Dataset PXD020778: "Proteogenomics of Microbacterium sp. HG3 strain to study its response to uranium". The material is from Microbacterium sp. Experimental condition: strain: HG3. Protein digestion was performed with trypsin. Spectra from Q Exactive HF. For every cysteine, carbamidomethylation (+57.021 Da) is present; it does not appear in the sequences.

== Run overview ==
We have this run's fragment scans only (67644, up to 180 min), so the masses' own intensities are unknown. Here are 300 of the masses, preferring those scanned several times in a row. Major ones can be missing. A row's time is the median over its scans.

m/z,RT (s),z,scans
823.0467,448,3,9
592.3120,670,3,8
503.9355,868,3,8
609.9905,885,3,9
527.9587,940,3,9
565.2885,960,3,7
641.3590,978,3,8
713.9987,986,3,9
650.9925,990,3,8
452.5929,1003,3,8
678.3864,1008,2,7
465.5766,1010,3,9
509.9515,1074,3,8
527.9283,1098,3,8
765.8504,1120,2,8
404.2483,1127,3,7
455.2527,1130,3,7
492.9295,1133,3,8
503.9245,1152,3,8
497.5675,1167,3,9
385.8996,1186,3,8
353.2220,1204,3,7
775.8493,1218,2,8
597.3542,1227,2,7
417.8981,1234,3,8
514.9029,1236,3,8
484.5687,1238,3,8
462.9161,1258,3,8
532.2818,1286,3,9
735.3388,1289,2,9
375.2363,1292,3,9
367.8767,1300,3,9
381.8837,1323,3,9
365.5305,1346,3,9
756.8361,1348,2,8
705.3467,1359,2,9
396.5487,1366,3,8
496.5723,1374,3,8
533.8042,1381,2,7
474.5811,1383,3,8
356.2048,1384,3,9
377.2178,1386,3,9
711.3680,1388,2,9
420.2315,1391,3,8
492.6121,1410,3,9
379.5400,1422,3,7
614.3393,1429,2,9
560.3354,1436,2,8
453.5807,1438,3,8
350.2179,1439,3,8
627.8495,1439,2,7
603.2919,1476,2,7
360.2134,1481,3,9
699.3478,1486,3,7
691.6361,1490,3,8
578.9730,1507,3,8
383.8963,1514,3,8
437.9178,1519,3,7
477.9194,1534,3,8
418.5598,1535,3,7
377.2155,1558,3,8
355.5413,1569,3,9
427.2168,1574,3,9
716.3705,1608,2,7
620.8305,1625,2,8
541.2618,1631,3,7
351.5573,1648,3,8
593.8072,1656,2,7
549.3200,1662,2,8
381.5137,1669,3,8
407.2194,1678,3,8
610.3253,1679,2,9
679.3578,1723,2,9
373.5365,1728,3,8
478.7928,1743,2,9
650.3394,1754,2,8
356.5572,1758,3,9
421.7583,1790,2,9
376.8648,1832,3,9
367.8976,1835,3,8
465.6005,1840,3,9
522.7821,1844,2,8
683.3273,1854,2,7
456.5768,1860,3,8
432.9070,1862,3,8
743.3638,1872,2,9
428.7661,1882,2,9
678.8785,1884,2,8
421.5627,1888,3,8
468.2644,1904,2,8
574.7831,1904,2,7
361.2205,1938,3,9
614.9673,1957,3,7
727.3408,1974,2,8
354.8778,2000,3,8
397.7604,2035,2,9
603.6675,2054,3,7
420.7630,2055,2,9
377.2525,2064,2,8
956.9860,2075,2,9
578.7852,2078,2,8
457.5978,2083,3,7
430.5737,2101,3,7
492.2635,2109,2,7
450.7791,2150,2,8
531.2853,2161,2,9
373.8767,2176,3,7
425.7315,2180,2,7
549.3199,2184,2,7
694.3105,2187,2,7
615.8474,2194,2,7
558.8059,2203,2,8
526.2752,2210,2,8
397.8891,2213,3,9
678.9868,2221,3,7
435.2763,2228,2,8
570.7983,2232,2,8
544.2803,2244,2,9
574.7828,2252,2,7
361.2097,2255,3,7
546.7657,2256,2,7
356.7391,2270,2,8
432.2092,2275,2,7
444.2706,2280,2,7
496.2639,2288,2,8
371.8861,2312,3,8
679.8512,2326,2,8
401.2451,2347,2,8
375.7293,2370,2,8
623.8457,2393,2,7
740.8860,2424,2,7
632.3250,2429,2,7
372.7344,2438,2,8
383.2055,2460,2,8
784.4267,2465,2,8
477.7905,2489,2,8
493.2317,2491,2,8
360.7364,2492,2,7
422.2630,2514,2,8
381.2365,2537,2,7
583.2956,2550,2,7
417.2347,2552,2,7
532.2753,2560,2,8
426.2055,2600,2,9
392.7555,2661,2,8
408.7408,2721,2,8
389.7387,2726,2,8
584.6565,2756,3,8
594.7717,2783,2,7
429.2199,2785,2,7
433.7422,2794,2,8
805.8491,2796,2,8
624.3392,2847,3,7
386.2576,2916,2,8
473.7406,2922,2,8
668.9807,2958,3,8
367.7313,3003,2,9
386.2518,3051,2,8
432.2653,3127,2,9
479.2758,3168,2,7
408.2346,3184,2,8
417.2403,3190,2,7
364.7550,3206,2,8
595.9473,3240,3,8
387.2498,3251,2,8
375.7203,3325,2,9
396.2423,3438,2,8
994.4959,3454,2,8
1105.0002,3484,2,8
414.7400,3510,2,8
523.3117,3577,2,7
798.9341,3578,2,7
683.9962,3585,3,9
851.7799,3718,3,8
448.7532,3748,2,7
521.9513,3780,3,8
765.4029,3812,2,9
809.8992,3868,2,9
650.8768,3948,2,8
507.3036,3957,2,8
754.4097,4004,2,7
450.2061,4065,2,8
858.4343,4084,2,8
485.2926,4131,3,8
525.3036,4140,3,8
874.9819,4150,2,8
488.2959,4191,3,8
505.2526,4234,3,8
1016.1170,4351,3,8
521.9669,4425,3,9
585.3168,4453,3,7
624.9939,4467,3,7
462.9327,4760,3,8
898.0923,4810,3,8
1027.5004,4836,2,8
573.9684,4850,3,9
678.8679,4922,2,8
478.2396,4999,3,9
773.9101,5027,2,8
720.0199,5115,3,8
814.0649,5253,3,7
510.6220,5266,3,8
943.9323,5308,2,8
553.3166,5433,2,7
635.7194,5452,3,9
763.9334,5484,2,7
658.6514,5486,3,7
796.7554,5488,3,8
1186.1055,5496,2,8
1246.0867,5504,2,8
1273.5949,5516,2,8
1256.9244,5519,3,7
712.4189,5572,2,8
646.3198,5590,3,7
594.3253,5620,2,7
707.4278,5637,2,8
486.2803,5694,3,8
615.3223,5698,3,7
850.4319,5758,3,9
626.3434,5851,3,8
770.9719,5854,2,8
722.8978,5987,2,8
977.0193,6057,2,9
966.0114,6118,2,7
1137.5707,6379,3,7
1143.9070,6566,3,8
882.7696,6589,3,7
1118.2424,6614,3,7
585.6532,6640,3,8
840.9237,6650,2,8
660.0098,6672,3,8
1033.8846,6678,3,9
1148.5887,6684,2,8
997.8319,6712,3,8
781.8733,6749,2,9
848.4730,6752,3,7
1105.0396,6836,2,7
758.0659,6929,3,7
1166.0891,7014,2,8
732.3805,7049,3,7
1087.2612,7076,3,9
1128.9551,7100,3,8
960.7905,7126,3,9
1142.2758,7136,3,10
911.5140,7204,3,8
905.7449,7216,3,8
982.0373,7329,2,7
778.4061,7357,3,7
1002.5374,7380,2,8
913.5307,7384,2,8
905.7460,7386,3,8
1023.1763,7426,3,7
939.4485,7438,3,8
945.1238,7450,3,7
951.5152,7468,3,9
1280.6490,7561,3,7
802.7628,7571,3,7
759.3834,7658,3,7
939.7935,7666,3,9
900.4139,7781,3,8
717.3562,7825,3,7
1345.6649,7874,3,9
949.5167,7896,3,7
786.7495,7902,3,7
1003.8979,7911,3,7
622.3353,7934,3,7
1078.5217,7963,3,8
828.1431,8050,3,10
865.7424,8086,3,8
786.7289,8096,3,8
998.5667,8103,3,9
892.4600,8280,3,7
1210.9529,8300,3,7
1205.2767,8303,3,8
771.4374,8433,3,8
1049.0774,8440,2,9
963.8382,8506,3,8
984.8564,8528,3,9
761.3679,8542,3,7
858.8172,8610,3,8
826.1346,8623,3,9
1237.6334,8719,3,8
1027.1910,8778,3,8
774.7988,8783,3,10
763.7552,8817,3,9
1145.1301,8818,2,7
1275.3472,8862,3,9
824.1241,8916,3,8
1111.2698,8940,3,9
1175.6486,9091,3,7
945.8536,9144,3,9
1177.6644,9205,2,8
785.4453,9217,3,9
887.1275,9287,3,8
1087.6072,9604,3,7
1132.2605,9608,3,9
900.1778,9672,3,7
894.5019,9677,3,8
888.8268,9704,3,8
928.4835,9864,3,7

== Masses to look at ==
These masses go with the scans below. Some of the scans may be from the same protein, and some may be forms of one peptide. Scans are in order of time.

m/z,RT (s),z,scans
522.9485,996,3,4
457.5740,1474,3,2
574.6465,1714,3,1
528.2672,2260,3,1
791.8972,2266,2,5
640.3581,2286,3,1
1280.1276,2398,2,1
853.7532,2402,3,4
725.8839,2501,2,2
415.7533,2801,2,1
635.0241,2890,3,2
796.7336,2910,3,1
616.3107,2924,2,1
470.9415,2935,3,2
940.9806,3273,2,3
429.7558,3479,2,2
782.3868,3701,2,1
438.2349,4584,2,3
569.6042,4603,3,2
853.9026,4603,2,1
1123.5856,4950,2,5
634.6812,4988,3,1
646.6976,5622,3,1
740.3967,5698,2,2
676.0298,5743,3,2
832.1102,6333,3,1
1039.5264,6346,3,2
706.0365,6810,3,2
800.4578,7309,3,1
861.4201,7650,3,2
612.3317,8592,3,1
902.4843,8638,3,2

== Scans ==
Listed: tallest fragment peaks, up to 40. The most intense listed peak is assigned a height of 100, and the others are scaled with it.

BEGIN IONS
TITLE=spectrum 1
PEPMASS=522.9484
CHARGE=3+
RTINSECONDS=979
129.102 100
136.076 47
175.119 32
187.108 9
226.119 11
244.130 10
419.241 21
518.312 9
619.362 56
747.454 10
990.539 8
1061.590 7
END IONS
Ions assigned:
- imm Y, 136.076
- y1, 175.119
- b2-H2O, 226.119
- b2, 244.130
- y3, 419.241
- y4, 518.312
- y5, 619.362
- y6, 747.454
- y8, 990.539
- y9, 1061.590
Ranking:
1) KDVYAQDKTVIMR, probability 99%

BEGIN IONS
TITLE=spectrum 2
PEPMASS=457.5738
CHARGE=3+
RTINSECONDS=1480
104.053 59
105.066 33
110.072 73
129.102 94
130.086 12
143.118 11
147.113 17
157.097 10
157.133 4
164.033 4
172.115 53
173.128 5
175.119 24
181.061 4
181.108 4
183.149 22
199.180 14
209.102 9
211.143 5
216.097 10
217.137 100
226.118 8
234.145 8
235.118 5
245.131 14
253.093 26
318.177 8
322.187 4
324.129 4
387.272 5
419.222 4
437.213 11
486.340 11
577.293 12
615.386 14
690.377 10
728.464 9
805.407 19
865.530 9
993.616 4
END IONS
Ions assigned:
- imm M, 104.053
- imm H, 110.072
- y1-H2O, 129.102
- y1-NH3, 130.086
- y1, 147.113
- internal-AH-CO, 181.108
- internal-AH, 209.102
- a2, 217.137
- b2, 245.131
- internal-HD, 253.093
- y3, 318.177
- internal-IAH, 322.187
- internal-AHD, 324.129
- y4, 419.222
- internal-IAHD, 437.213
- y6, 577.293
- y7, 690.377
- y8, 805.407
Ranking:
1) MIIAHDLGTTGNK, probability 99%

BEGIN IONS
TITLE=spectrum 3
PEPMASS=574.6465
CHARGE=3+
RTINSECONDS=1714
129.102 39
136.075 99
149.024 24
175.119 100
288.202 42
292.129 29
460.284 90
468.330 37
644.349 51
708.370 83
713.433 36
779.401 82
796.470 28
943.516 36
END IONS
Ions assigned:
- y1, 175.119
- y2, 288.202
- y4, 460.284
- b4, 468.330
- y6, 708.370
- b7, 713.433
- y7, 779.401
- b8-H2O, 796.470
- b9, 943.516
Ranking:
1) VRLVSTGTEATM[+15.9949]TAIR, probability 90%

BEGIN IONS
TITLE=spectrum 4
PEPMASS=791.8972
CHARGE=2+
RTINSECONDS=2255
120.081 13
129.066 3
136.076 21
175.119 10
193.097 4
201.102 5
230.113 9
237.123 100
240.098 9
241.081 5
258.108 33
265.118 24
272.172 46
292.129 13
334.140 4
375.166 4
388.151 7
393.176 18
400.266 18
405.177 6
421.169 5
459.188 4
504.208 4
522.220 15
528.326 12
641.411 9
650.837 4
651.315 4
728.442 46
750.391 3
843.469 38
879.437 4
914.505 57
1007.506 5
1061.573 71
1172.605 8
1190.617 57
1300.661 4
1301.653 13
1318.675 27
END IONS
Ions assigned:
- imm F, 120.081
- imm Y, 136.076
- y1, 175.119
- internal-QE-CO, 230.113
- a2, 237.123
- internal-QE-H2O, 240.098
- internal-QE, 258.108
- b2, 265.118
- y2, 272.172
- internal-YQ, 292.129
- internal-FAD, 334.140
- b3-H2O, 375.166
- b3, 393.176
- y3, 400.266
- internal-QEF, 405.177
- internal-YQE, 421.169
- b4-H2O, 504.208
- b4, 522.220
- y4, 528.326
- y5, 641.411
- y11-H2O(2+), 650.837
- y6, 728.442
- y7, 843.469
- y8, 914.505
- y9, 1061.573
- y10-H2O, 1172.605
- y10, 1190.617
- y11-H2O, 1300.661
- y11-NH3, 1301.653
- y11, 1318.675
Ranking:
1) TYQEFADSLQKPR, probability 99%

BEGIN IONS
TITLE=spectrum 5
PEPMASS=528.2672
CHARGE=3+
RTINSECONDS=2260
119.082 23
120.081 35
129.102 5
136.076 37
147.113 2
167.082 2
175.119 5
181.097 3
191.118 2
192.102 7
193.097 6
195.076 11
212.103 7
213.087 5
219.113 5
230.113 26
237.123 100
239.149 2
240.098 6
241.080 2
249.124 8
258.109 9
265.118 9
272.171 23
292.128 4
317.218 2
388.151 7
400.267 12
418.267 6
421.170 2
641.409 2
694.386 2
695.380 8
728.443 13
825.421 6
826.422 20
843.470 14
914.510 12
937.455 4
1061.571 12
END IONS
The same neutral mass as scan 4, in a different charge state and at about the same time. Shared peaks include scan 4's y1, y2, y3, y5, y6, y7, y8 and y9.
Ions assigned:
- imm F, 120.081
- imm Y, 136.076
- y1, 175.119
- internal-FA-CO, 191.118
- internal-FA, 219.113
- internal-QE-CO, 230.113
- a2, 237.123
- internal-QE-H2O, 240.098
- internal-QE, 258.109
- b2, 265.118
- y2, 272.171
- internal-YQ, 292.128
- y3, 400.267
- internal-YQE, 421.170
- y5, 641.409
- y6, 728.443
- y7, 843.470
- y8, 914.510
- y9, 1061.571
Ranking:
1) TYQEFADSLQKPR, probability 99%

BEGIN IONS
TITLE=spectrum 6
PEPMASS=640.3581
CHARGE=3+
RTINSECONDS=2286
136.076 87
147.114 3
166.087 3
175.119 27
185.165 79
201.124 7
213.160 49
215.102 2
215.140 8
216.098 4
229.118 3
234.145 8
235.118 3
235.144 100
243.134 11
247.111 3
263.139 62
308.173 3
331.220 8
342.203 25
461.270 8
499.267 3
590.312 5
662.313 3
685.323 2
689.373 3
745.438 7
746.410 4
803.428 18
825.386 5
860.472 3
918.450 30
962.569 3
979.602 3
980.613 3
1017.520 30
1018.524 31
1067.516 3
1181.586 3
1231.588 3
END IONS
Ions assigned:
- y1, 175.119
- a2, 185.165
- b2, 213.160
- internal-AGS, 216.098
- y2, 331.220
- b3, 342.203
- y8-NH3, 962.569
- y8, 979.602
- y8+i, 980.613
Ranking:
1) VLEVM[+15.9949]AGSHPIVLPERR, probability 90%
Likely interfering peptide: VYVDGGVENLSK [z=2] - y1 147.114, y2 234.145, b2 263.139, y4 461.270, y5 590.312, y8 803.428, y9 918.450, y10 1017.520

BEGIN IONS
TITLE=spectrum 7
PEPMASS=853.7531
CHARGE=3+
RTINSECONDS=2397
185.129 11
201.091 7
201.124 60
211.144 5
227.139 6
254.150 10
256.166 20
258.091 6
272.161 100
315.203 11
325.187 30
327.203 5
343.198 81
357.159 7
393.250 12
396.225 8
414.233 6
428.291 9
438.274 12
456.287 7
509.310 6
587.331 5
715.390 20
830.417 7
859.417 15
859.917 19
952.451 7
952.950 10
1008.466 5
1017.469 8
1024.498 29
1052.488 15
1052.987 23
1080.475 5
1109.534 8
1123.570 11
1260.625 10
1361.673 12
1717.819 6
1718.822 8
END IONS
Ions assigned:
- internal-IA, 185.129
- b2, 201.124
- b3-H2O, 254.150
- internal-IAA, 256.166
- internal-PC, 258.091
- b3, 272.161
- a4, 315.203
- b4-H2O, 325.187
- internal-AAIA, 327.203
- b4, 343.198
- internal-PCV, 357.159
- y3, 393.250
- a5, 428.291
- b5-H2O, 438.274
- b5, 456.287
- b6-H2O, 509.310
- y5, 587.331
- y7, 715.390
- y8, 830.417
- y16(2+), 859.417
- y16(2+)+i, 859.917
- y18(2+), 952.451
- y18(2+)+i, 952.950
- y10, 1024.498
- y20(2+), 1052.488
- y20(2+)+i, 1052.987
- y11, 1123.570
- y12, 1260.625
- y13, 1361.673
- y16, 1717.819
- y16+i, 1718.822
Ranking:
1) SIAAIAEGEPCVTHVGHDGAGHFVK, probability 99%

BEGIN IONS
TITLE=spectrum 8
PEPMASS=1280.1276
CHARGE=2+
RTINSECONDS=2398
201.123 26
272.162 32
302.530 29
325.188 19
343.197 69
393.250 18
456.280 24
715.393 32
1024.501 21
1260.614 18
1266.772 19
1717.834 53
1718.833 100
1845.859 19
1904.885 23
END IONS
The same neutral mass as scan 7, in a different charge state and at about the same time. Shared peaks include scan 7's b3, b4, b5, y3, y7, y10, y12 and y16.
Ions assigned:
- b2, 201.123
- b3, 272.162
- b4-H2O, 325.188
- b4, 343.197
- y3, 393.250
- b5, 456.280
- y7, 715.393
- y10, 1024.501
- y12, 1260.614
- y16, 1717.834
- y16+i, 1718.833
Ranking:
1) SIAAIAEGEPCVTHVGHDGAGHFVK, probability 90%

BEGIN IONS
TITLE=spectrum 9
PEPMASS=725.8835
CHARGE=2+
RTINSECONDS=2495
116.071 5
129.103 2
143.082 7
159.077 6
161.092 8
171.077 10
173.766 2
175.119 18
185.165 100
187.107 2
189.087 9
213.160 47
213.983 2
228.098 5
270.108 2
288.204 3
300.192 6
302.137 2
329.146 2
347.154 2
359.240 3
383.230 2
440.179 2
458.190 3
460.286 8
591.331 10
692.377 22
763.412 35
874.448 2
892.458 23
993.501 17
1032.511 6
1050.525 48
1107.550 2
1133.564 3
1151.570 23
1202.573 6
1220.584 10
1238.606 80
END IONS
Compared with scan 3, the neutral mass is about 271.17 Da lighter. Recurring here: that scan's y1, y2 and y4.
Ions assigned:
- internal-TG, 159.077
- internal-ST-CO, 161.092
- internal-ST-H2O, 171.077
- y1, 175.119
- a2, 185.165
- internal-VS, 187.107
- internal-ST, 189.087
- b2, 213.160
- y2, 288.204
- b3, 300.192
- internal-TEA, 302.137
- internal-STGT, 347.154
- y3, 359.240
- b4-H2O, 383.230
- y4, 460.286
- y5, 591.331
- y6, 692.377
- y7, 763.412
- y8-H2O, 874.448
- y8, 892.458
- y9, 993.501
- y10-H2O, 1032.511
- y10, 1050.525
- y11-H2O, 1133.564
- y11, 1151.570
- y12-H2O, 1220.584
- y12, 1238.606
Ranking:
1) LVSTGTEATMTAIR, probability 99%

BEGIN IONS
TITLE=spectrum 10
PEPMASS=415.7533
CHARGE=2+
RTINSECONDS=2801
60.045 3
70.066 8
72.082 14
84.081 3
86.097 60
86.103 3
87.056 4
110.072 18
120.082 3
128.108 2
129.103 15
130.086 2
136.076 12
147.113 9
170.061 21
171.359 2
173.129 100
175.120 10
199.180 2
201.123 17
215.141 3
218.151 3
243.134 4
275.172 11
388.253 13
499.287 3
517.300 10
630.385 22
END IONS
Ions assigned:
- a1, 60.045
- imm K-NH3, 84.081
- imm L/I, 86.097
- y1-H2O, 129.103
- y1-NH3, 130.086
- y1, 147.113
- a2, 173.129
- b2, 201.123
- internal-LE-CO, 215.141
- y2, 218.151
- internal-LE, 243.134
- y3, 275.172
- y4, 388.253
- y5-H2O, 499.287
- y5, 517.300
- y6, 630.385
Ranking:
1) SLLELGAK, probability 99%

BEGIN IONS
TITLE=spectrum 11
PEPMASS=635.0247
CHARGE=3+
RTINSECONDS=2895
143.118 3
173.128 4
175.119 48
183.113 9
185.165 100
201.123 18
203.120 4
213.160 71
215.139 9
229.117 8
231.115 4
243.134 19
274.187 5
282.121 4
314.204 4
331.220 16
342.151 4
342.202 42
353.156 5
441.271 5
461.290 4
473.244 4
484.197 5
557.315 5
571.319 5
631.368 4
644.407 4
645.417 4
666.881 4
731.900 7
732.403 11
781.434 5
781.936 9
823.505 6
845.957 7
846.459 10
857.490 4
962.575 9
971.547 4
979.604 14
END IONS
Compared with scan 6, the neutral mass is about 16.00 Da lighter. The peaks in common include scan 6's b2, b3, y1, y2 and y8.
Ions assigned:
- y1, 175.119
- a2, 185.165
- internal-EV-CO, 201.123
- internal-VM-CO, 203.120
- b2, 213.160
- internal-LE-CO, 215.139
- internal-EV, 229.117
- internal-VM, 231.115
- internal-LE, 243.134
- internal-GSH, 282.121
- a3, 314.204
- y2, 331.220
- b3, 342.202
- internal-AGSH, 353.156
- b4, 441.271
- internal-LEVM, 473.244
- y4, 557.315
- y13(2+), 731.900
- y13(2+)+i, 732.403
- y14(2+), 781.434
- y14(2+)+i, 781.936
- y15(2+), 845.957
- y15(2+)+i, 846.459
- y8-NH3, 962.575
- y8, 979.604
Ranking:
1) VLEVMAGSHPIVLPERR, probability 90%

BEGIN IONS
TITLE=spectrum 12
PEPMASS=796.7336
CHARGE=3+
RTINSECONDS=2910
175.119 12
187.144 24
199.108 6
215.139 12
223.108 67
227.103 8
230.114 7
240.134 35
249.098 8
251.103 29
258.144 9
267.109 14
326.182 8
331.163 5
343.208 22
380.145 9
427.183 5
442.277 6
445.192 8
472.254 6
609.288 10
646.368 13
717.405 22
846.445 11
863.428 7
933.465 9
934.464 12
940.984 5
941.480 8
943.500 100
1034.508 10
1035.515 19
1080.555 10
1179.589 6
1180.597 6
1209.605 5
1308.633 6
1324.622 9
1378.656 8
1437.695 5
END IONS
Ions assigned:
- y1, 175.119
- internal-TL-CO, 187.144
- internal-PE-CO, 199.108
- internal-TL, 215.139
- a2, 223.108
- internal-PE, 227.103
- internal-TQ, 230.114
- internal-EK-H2O, 240.134
- internal-EH-H2O, 249.098
- b2, 251.103
- internal-EK, 258.144
- internal-EH, 267.109
- y3-NH3, 326.182
- internal-TQT, 331.163
- y3, 343.208
- b3, 380.145
- y4, 442.277
- y9(2+), 472.254
- b5, 609.288
- y6, 646.368
- y7, 717.405
- y8, 846.445
- b8-H2O, 933.465
- y17(2+), 940.984
- y17(2+)+i, 941.480
- y9, 943.500
- y10, 1080.555
- b10, 1179.589
- b10+i, 1180.597
- y11, 1209.605
- b11, 1308.633
- y12, 1324.622
Ranking:
1) SYEKTQTLLDEHPEAGFVPAR, probability 99%

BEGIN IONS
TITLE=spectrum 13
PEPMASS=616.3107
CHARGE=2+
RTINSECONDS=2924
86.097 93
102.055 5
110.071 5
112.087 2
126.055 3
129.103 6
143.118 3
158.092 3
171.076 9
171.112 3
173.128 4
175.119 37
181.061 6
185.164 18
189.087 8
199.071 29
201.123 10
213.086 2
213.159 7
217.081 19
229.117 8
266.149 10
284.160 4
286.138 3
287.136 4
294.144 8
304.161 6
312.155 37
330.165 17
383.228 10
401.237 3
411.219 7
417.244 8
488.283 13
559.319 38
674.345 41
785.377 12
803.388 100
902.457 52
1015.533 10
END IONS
Ions assigned:
- imm L/I, 86.097
- a1, 102.055
- imm R-NH3, 112.087
- y1-NH3, 158.092
- internal-SL-CO, 173.128
- y1, 175.119
- internal-LV-CO, 185.164
- a2, 189.087
- b2-H2O, 199.071
- internal-SL, 201.123
- internal-LV, 213.159
- b2, 217.081
- internal-VE, 229.117
- y2-NH3, 287.136
- y2, 304.161
- b3-H2O, 312.155
- b3, 330.165
- b4-H2O, 411.219
- y3, 417.244
- y4, 488.283
- y5, 559.319
- y6, 674.345
- y7-H2O, 785.377
- y7, 803.388
- y8, 902.457
- y9, 1015.533
Ranking:
1) ESLVEDAALER, probability 99%

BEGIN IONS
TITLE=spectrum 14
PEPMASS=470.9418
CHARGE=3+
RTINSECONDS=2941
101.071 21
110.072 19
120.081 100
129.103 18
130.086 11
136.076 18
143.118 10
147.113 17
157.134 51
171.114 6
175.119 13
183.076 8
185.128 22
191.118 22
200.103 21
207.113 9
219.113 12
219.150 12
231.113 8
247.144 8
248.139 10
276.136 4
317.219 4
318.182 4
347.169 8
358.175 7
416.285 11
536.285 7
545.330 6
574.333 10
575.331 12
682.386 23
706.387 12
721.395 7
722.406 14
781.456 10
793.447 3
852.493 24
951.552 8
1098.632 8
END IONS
Ions assigned:
- imm Q, 101.071
- imm H, 110.072
- imm F, 120.081
- y1-H2O, 129.103
- y1-NH3, 130.086
- internal-VA-CO, 143.118
- y1, 147.113
- a2, 157.134
- internal-VA, 171.114
- b2, 185.128
- internal-AQ, 200.103
- internal-FV-CO, 219.150
- internal-FV, 247.144
- internal-QF-CO, 248.139
- internal-QF, 276.136
- y3, 317.219
- internal-FVA, 318.182
- internal-AQF, 347.169
- y4, 416.285
- y5, 545.330
- y6, 682.386
- y7, 781.456
- y8, 852.493
- y9, 951.552
- y10, 1098.632
Ranking:
1) LAQFVAVHEVGLK, probability 99%

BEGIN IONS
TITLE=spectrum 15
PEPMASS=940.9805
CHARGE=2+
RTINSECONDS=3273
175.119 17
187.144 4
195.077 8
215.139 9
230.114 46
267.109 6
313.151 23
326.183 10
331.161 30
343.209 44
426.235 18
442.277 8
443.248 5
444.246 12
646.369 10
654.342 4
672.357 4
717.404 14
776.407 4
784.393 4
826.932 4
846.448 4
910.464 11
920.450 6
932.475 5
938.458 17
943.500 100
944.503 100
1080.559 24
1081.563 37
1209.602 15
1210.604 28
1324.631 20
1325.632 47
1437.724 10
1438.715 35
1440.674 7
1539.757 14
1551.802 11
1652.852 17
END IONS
Compared with scan 12, this peptide measures about 507.23 Da lighter. Recurring here: scan 12's y4, y6, y7, y8, y9, y10, y11 and y12. Shifted by that mass: that scan's b10 to 672.357 (b6 here).
Ions assigned:
- y1, 175.119
- internal-TL-CO, 187.144
- internal-TL, 215.139
- b2, 230.114
- internal-EH, 267.109
- b3-H2O, 313.151
- y3-NH3, 326.183
- b3, 331.161
- y3, 343.209
- b4-H2O, 426.235
- y4, 442.277
- internal-TLLD, 443.248
- b4, 444.246
- y6, 646.369
- b6-H2O, 654.342
- b6, 672.357
- y7, 717.404
- y8, 846.448
- a8, 910.464
- b8-H2O, 920.450
- b8, 938.458
- y9, 943.500
- y9+i, 944.503
- y10, 1080.559
- y11, 1209.602
- y12, 1324.631
- y13, 1437.724
Ranking:
1) TQTLLDEHPEAGFVPAR, probability 99%

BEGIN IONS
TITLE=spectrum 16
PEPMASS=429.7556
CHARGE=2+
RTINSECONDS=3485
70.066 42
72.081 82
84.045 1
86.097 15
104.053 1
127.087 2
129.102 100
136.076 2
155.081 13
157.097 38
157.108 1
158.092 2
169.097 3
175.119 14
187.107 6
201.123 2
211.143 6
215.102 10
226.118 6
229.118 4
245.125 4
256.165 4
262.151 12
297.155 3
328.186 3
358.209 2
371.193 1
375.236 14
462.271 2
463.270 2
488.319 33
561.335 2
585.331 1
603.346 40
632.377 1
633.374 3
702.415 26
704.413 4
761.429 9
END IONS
Ions assigned:
- imm V, 72.081
- imm L/I, 86.097
- a2, 129.102
- b2, 157.097
- y1-H2O, 157.108
- y1-NH3, 158.092
- y1, 175.119
- internal-VD-CO, 187.107
- internal-LS, 201.123
- internal-VD, 215.102
- internal-DL, 229.118
- y2-NH3, 245.125
- b3, 256.165
- y2, 262.151
- internal-VDL, 328.186
- y3-NH3, 358.209
- b4, 371.193
- y3, 375.236
- y4, 488.319
- y5-H2O, 585.331
- y5, 603.346
- y6, 702.415
Ranking:
1) GVVDLLSR, probability 99%

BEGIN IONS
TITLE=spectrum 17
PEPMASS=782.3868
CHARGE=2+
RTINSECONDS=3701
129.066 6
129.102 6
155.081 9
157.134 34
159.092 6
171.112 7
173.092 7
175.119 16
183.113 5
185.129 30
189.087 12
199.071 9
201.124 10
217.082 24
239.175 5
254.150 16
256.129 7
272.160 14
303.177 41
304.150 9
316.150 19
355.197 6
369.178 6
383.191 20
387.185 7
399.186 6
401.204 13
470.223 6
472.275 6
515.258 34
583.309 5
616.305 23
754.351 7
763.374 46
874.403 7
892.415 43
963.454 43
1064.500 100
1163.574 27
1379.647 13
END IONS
Ions assigned:
- internal-AG, 129.066
- internal-TA-H2O, 155.081
- a2, 157.134
- internal-TA, 173.092
- y1, 175.119
- internal-LS-H2O, 183.113
- b2, 185.129
- internal-SE-CO, 189.087
- internal-SE-H2O, 199.071
- internal-LS, 201.124
- internal-SE, 217.082
- b3-H2O, 254.150
- b3, 272.160
- y3, 303.177
- internal-SEV, 316.150
- b4-H2O, 383.191
- b4, 401.204
- y5, 515.258
- b6-H2O, 583.309
- y6, 616.305
- y7, 763.374
- y8-H2O, 874.403
- y8, 892.415
- y9, 963.454
- y10, 1064.500
- y11, 1163.574
- y13, 1379.647
Ranking:
1) ALSEVTAEFTPDAGR, probability 99%

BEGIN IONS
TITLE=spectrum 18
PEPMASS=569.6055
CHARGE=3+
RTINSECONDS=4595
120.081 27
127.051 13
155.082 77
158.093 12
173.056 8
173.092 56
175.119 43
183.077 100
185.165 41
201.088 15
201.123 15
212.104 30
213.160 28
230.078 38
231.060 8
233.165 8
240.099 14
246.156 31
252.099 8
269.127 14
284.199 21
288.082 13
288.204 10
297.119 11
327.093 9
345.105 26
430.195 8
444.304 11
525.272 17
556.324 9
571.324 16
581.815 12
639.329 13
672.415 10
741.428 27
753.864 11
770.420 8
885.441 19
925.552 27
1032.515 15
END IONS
Ions assigned:
- imm F, 120.081
- y1-NH3, 158.093
- internal-GD, 173.056
- a2, 173.092
- y1, 175.119
- b2-H2O, 183.077
- b2, 201.088
- internal-GGD, 230.078
- internal-DD, 231.060
- b3-H2O, 240.099
- internal-GDD, 288.082
- y2, 288.204
- b4-H2O, 297.119
- internal-GGDD, 345.105
- y3, 444.304
- y8(2+), 525.272
- y4-NH3, 556.324
- y9(2+), 581.815
- y10(2+), 639.329
- y5, 672.415
- y13(2+), 753.864
- y6-NH3, 770.420
- y7-NH3, 885.441
- y8-NH3, 1032.515
Ranking:
1) EAGGDDLFDDVERLR, probability 99%
Likely interfering peptide: IVALGLPIDAR [z=2] - b2 213.160, y2 246.156, b3 284.199, y5 571.324, y7 741.428, y9 925.552

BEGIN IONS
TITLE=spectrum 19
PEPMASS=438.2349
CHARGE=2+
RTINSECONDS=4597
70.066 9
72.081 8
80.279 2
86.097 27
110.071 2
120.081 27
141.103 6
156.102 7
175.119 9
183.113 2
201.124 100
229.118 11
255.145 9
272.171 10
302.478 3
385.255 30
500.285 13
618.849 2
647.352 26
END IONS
Ions assigned:
- imm P, 70.066
- imm L/I, 86.097
- imm F, 120.081
- y1, 175.119
- a2, 201.124
- b2, 229.118
- y2-NH3, 255.145
- y2, 272.171
- y3, 385.255
- y4, 500.285
- y5, 647.352
Ranking:
1) DIFDLPR, probability 99%

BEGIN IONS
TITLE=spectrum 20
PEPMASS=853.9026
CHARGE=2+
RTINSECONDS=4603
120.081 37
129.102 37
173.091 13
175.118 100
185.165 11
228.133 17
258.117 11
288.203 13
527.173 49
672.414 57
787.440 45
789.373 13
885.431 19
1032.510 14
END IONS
Same neutral mass as scan 18, in a different charge state and at about the same time. The peaks in common include scan 18's y1, y2 and y5.
Ions assigned:
- imm F, 120.081
- a2, 173.091
- y1, 175.118
- y2, 288.203
- b6-H2O, 527.173
- y5, 672.414
- y6, 787.440
- y14(2+), 789.373
- y8-NH3, 1032.510
Ranking:
1) EAGGDDLFDDVERLR, probability 90%

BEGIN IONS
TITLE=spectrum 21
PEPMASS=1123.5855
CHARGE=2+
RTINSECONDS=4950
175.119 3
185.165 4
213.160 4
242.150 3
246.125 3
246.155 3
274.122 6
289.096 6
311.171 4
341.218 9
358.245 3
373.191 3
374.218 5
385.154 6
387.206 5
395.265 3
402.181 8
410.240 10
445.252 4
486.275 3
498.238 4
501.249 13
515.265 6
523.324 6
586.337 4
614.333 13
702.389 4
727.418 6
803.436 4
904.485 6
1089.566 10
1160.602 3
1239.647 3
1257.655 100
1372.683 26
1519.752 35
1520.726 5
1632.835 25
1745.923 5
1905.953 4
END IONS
Ions assigned:
- y1, 175.119
- a2, 185.165
- b2, 213.160
- internal-IQ, 242.150
- internal-CI-CO, 246.125
- y2, 246.155
- internal-CI, 274.122
- internal-QC, 289.096
- b3, 341.218
- y4, 374.218
- internal-CII, 387.206
- internal-IQC, 402.181
- y5, 445.252
- b4, 501.249
- internal-IQCI, 515.265
- a5, 586.337
- b5, 614.333
- y8, 702.389
- b6, 727.418
- y9, 803.436
- y10, 904.485
- y12, 1089.566
- y13, 1160.602
- y14-H2O, 1239.647
- y14, 1257.655
- y15, 1372.683
- y16, 1519.752
- y17, 1632.835
- y18, 1745.923
- y19, 1905.953
Ranking:
1) VIQCIIFDPAGQTTGSLAGAAR, probability 99%

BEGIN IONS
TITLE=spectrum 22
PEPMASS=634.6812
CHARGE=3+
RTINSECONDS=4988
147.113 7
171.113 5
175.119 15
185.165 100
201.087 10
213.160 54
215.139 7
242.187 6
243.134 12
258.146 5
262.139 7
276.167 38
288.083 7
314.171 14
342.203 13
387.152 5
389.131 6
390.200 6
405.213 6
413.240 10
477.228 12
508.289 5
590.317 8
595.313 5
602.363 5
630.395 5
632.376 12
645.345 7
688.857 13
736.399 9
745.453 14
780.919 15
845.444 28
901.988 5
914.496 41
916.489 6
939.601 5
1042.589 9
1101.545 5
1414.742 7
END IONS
Ions assigned:
- internal-GL, 171.113
- y1, 175.119
- a2, 185.165
- internal-EA, 201.087
- b2, 213.160
- internal-LT, 215.139
- internal-LE, 243.134
- internal-LSG, 258.146
- y2, 276.167
- internal-LEA, 314.171
- b3, 342.203
- y3, 405.213
- b4, 413.240
- y12(2+), 645.345
- y13(2+), 688.857
- y14-H2O(2+), 736.399
- y15(2+), 780.919
- y16(2+), 845.444
- y17(2+), 901.988
- y8-NH3, 916.489
Ranking:
1) VLEALSGLADRLTGTETR, probability 99%

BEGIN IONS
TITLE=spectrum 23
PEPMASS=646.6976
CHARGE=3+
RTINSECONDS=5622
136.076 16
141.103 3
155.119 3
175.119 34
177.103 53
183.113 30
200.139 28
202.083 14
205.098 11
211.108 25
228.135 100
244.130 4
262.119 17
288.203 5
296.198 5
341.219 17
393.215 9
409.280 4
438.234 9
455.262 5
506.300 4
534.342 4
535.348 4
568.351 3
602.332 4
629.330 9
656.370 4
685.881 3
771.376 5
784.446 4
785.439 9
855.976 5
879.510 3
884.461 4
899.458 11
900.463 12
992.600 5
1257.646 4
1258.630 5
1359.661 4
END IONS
Ions assigned:
- y1, 175.119
- a2, 200.139
- b2-NH3, 211.108
- b2, 228.135
- b3, 341.219
- b4-NH3, 438.234
- b4, 455.262
- b5, 568.351
- y5, 602.332
- y12(2+), 629.330
- y13(2+), 685.881
- y7-NH3, 771.376
- y16(2+), 855.976
- y8-NH3, 884.461
- y12, 1257.646
Ranking:
1) LNLNLLGEAVLGEAEARR, probability 90%

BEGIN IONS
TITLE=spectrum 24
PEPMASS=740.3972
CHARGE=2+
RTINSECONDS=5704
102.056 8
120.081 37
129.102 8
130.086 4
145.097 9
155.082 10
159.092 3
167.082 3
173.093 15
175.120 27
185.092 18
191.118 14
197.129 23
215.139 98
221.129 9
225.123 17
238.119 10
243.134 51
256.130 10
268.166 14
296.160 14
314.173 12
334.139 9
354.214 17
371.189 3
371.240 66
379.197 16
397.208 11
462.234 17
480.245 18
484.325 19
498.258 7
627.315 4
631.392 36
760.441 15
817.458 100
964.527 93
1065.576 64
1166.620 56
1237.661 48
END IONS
Ions assigned:
- a1, 102.056
- imm F, 120.081
- internal-AT-CO, 145.097
- internal-AT-H2O, 155.082
- internal-AT, 173.093
- y1, 175.120
- internal-PV, 197.129
- a2, 215.139
- b2-H2O, 225.123
- b2, 243.134
- b3-H2O, 296.160
- b3, 314.173
- internal-FGE, 334.139
- y3-NH3, 354.214
- y3, 371.240
- b4-H2O, 397.208
- y4, 484.325
- b5-H2O, 498.258
- y5, 631.392
- y6, 760.441
- y7, 817.458
- y8, 964.527
- y9, 1065.576
- y10, 1166.620
- y11, 1237.661
Ranking:
1) ELATTFGEFLPVR, probability 99%

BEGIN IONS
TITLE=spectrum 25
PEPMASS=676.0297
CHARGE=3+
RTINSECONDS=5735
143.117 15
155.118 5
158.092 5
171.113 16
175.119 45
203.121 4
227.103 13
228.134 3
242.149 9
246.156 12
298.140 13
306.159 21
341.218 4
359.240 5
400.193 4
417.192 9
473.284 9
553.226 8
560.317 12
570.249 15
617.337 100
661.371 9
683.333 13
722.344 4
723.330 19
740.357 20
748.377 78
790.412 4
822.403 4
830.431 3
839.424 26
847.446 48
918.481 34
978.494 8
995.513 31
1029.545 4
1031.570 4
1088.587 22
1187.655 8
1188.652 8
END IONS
Ions assigned:
- internal-IG-CO, 143.117
- y1-NH3, 158.092
- internal-IG, 171.113
- y1, 175.119
- b2, 227.103
- internal-NI, 228.134
- internal-GLA, 242.149
- y2, 246.156
- b3, 298.140
- internal-VGLA, 341.218
- y3, 359.240
- y4, 473.284
- b6-NH3, 553.226
- y5, 560.317
- b6, 570.249
- y6, 617.337
- b7, 683.333
- b8-H2O, 722.344
- b8-NH3, 723.330
- b8, 740.357
- y7, 748.377
- b9-NH3, 822.403
- b9, 839.424
- y8, 847.446
- y9, 918.481
- b11-NH3, 978.494
- b11, 995.513
- y10, 1031.570
- y11, 1088.587
- y12, 1187.655
- y12+i, 1188.652
Ranking:
1) PEASANIGVVGLAVMGSNLAR, probability 99%

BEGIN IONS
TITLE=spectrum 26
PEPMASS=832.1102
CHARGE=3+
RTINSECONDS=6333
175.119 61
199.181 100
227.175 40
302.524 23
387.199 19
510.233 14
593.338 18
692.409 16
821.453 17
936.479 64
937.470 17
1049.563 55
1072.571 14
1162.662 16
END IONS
Ions assigned:
- y1, 175.119
- a2, 199.181
- b2, 227.175
- y5, 593.338
- y6, 692.409
- y7, 821.453
- y8, 936.479
- y9, 1049.563
Ranking:
1) LIAETAHSHGALMILDEVLTGFR, probability 50%
2) LIAETAHAHGALM[+15.9949]ILDEVLTGFR, probability 30%
3) LIAETAHAHGALM[+15.9949]IIDEVLTGFR, probability 10%

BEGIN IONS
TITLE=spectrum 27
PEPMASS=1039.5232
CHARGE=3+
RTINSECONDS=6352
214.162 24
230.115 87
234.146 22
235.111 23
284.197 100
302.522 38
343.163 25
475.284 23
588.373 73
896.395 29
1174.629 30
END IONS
Ions assigned:
- y2, 234.146
- b3, 284.197
- y5, 475.284
- y6, 588.373
- y11, 1174.629
Ranking:
1) IVAYSQGFDEIRAGAAEYGWN[+0.9840]IDLGAISK with an M+1 precursor, probability 35%
2) IVAYSQGFDEIRAGAAEYGWNIDLGAISK with an M+2 precursor, probability 25%

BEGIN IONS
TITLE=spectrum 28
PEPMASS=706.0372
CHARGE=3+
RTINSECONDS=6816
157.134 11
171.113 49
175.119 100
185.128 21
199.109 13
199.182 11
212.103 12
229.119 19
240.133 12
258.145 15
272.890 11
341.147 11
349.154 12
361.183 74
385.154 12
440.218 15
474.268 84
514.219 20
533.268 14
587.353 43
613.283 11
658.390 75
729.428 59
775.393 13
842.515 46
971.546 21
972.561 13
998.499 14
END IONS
Ions assigned:
- internal-LA-CO, 157.134
- b2, 171.113
- y1, 175.119
- internal-LA, 185.128
- internal-PT, 199.109
- internal-EV, 229.119
- b3-H2O, 240.133
- b3, 258.145
- y3, 361.183
- y4, 474.268
- internal-PTEGE, 514.219
- b6, 533.268
- y5, 587.353
- internal-PTEGEV, 613.283
- y6, 658.390
- y7, 729.428
- y8, 842.515
- y9, 971.546
Ranking:
1) GLSFGAPTEGEVELAALIADR, probability 99%

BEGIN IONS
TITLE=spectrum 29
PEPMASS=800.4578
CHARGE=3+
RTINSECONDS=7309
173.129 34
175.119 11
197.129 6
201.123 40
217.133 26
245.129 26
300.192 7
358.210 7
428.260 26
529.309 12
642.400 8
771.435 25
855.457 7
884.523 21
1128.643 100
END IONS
Ions assigned:
- a2, 173.129
- y1, 175.119
- b2, 201.123
- internal-PF-CO, 217.133
- internal-PF, 245.129
- b3, 300.192
- y4, 428.260
- y5, 529.309
- y6, 642.400
- y7, 771.435
- b9-H2O, 855.457
- y8, 884.523
- y10, 1128.643
Ranking:
1) SIVQSTVGTITAIPFLEITPGVR, probability 90%

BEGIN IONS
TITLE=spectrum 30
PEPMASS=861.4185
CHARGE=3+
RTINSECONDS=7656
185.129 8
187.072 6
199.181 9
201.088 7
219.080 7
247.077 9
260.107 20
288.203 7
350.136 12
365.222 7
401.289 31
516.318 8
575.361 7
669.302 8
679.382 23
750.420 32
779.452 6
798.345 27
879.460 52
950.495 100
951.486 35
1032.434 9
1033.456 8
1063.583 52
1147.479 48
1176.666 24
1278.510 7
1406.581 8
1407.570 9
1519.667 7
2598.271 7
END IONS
Ions assigned:
- internal-IA, 185.129
- internal-AD, 187.072
- internal-AE, 201.088
- internal-DM-CO, 219.080
- internal-DM, 247.077
- internal-MQ, 260.107
- y2, 288.203
- internal-YAD, 350.136
- y3, 401.289
- y4, 516.318
- b6, 669.302
- y5, 679.382
- y6, 750.420
- b7, 798.345
- y7, 879.460
- y8, 950.495
- b9, 1032.434
- y9, 1063.583
- b10, 1147.479
- y10, 1176.666
- b11, 1278.510
- b12, 1406.581
- b13, 1519.667
Ranking:
1) M[+15.9949]VHN[+0.9840]GIEYADMQLIAEAYDLIR, probability 90%

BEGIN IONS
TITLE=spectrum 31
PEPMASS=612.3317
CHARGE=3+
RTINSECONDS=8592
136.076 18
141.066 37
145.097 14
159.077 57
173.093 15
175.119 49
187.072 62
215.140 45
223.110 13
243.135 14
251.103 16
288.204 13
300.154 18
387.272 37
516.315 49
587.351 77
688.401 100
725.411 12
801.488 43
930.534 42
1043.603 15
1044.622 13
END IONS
Ions assigned:
- imm Y, 136.076
- internal-TA-CO, 145.097
- a2, 159.077
- internal-TA, 173.093
- y1, 175.119
- b2, 187.072
- internal-IT, 215.140
- internal-SY-CO, 223.110
- internal-EL, 243.135
- internal-SY, 251.103
- y2, 288.204
- b3, 300.154
- y3, 387.272
- y4, 516.315
- y5, 587.351
- y6, 688.401
- y7, 801.488
- y8, 930.534
- y9, 1043.603
Ranking:
1) GELESYLIEITAEVLR, probability 99%

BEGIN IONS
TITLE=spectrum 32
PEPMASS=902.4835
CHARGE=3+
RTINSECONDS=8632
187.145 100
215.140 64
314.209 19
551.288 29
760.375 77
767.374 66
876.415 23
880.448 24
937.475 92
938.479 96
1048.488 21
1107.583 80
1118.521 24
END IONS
Ions assigned:
- a2, 187.145
- b2, 215.140
- b3, 314.209
- y5, 551.288
- y7, 767.374
- y8, 880.448
- y9, 937.475
- y9+i, 938.479
- y11, 1107.583
Ranking:
1) TIVEEANSLGAAVTAAVGLGITDFSAAR with an M+1 precursor, probability 85%

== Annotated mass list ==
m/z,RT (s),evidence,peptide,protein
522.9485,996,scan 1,KDVYAQDKTVIMR,-
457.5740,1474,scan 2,MIIAHDLGTTGNK,xylB
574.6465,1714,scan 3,VRLVSTGTEATM[+15.9949]TAIR,"Glutamate-1-semialdehyde 2,1-aminomutase (A0ACD4B5E0)"
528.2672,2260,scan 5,TYQEFADSLQKPR,gndA
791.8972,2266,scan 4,TYQEFADSLQKPR,gndA
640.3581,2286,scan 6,VLEVM[+15.9949]AGSHPIVLPERR,-
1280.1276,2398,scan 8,SIAAIAEGEPCVTHVGHDGAGHFVK,gndA
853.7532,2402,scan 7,SIAAIAEGEPCVTHVGHDGAGHFVK,gndA
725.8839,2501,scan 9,LVSTGTEATMTAIR,"Glutamate-1-semialdehyde 2,1-aminomutase (A0ACD4B5E0)"
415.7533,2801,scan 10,SLLELGAK,-
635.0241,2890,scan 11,VLEVMAGSHPIVLPERR,-
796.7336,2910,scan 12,SYEKTQTLLDEHPEAGFVPAR,gndA
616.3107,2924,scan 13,ESLVEDAALER,HSP90 family protein (A0AAD3X503)
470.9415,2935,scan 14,LAQFVAVHEVGLK,HSP90 family protein (A0AAD3X503)
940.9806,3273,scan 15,TQTLLDEHPEAGFVPAR,gndA
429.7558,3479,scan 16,GVVDLLSR,HSP90 family protein (A0AAD3X503)
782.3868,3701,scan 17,ALSEVTAEFTPDAGR,xylB
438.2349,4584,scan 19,DIFDLPR,HSP90 family protein (A0AAD3X503)
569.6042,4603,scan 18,EAGGDDLFDDVERLR,-
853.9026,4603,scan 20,EAGGDDLFDDVERLR,-
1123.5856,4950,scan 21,VIQCIIFDPAGQTTGSLAGAAR,-
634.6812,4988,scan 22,VLEALSGLADRLTGTETR,-
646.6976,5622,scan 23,LNLNLLGEAVLGEAEARR,-
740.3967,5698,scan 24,ELATTFGEFLPVR,HSP90 family protein (A0AAD3X503)
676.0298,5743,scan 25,PEASANIGVVGLAVMGSNLAR,gndA
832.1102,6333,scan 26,LIAETAHSHGALMILDEVLTGFR (only a guess),-
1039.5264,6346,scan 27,IVAYSQGFDEIRAGAAEYGWN[+0.9840]IDLGAISK with an M+1 precursor (only a guess),"gndA, if the peptide is right"
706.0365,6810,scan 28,GLSFGAPTEGEVELAALIADR,"Glutamate-1-semialdehyde 2,1-aminomutase (A0ACD4B5E0)"
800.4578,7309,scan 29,SIVQSTVGTITAIPFLEITPGVR,-
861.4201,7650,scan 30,M[+15.9949]VHN[+0.9840]GIEYADMQLIAEAYDLIR,gndA
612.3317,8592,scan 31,GELESYLIEITAEVLR,gndA
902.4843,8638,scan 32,TIVEEANSLGAAVTAAVGLGITDFSAAR with an M+1 precursor,xylB

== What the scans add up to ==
- Scans 2, 17 and 32: 3 peptides of Xylulokinase (xylB, A0ACD4B4R0, Microbacterium maritypicum). These scans cover residues 1-13 and 427-469 of its 496 residues.
- Scans 3, 9 and 28: 3 peptides of Glutamate-1-semialdehyde 2,1-aminomutase (NMQ05_16285, A0ACD4B5E0, Microbacterium maritypicum). These scans cover residues 83-103 and 115-130 of its 440 residues.
- Scans 4, 5, 7, 8, 12, 15, 25, 30 and 31: 7 peptides of 6-phosphogluconate dehydrogenase, decarboxylating (gndA, A0AAJ5VDA5, Microbacterium maritypicum). These scans cover residues 2-22, 38-71, 161-207 and 227-242 of its 482 residues. Scan 27 may belong here too.
- Scans 13, 14, 16, 19 and 24: 5 peptides of HSP90 family protein (F6W70_03250, A0AAD3X503, Microbacterium maritypicum). These scans cover residues 21-28, 102-108, 186-198, 310-320 and 344-356 of its 614 residues.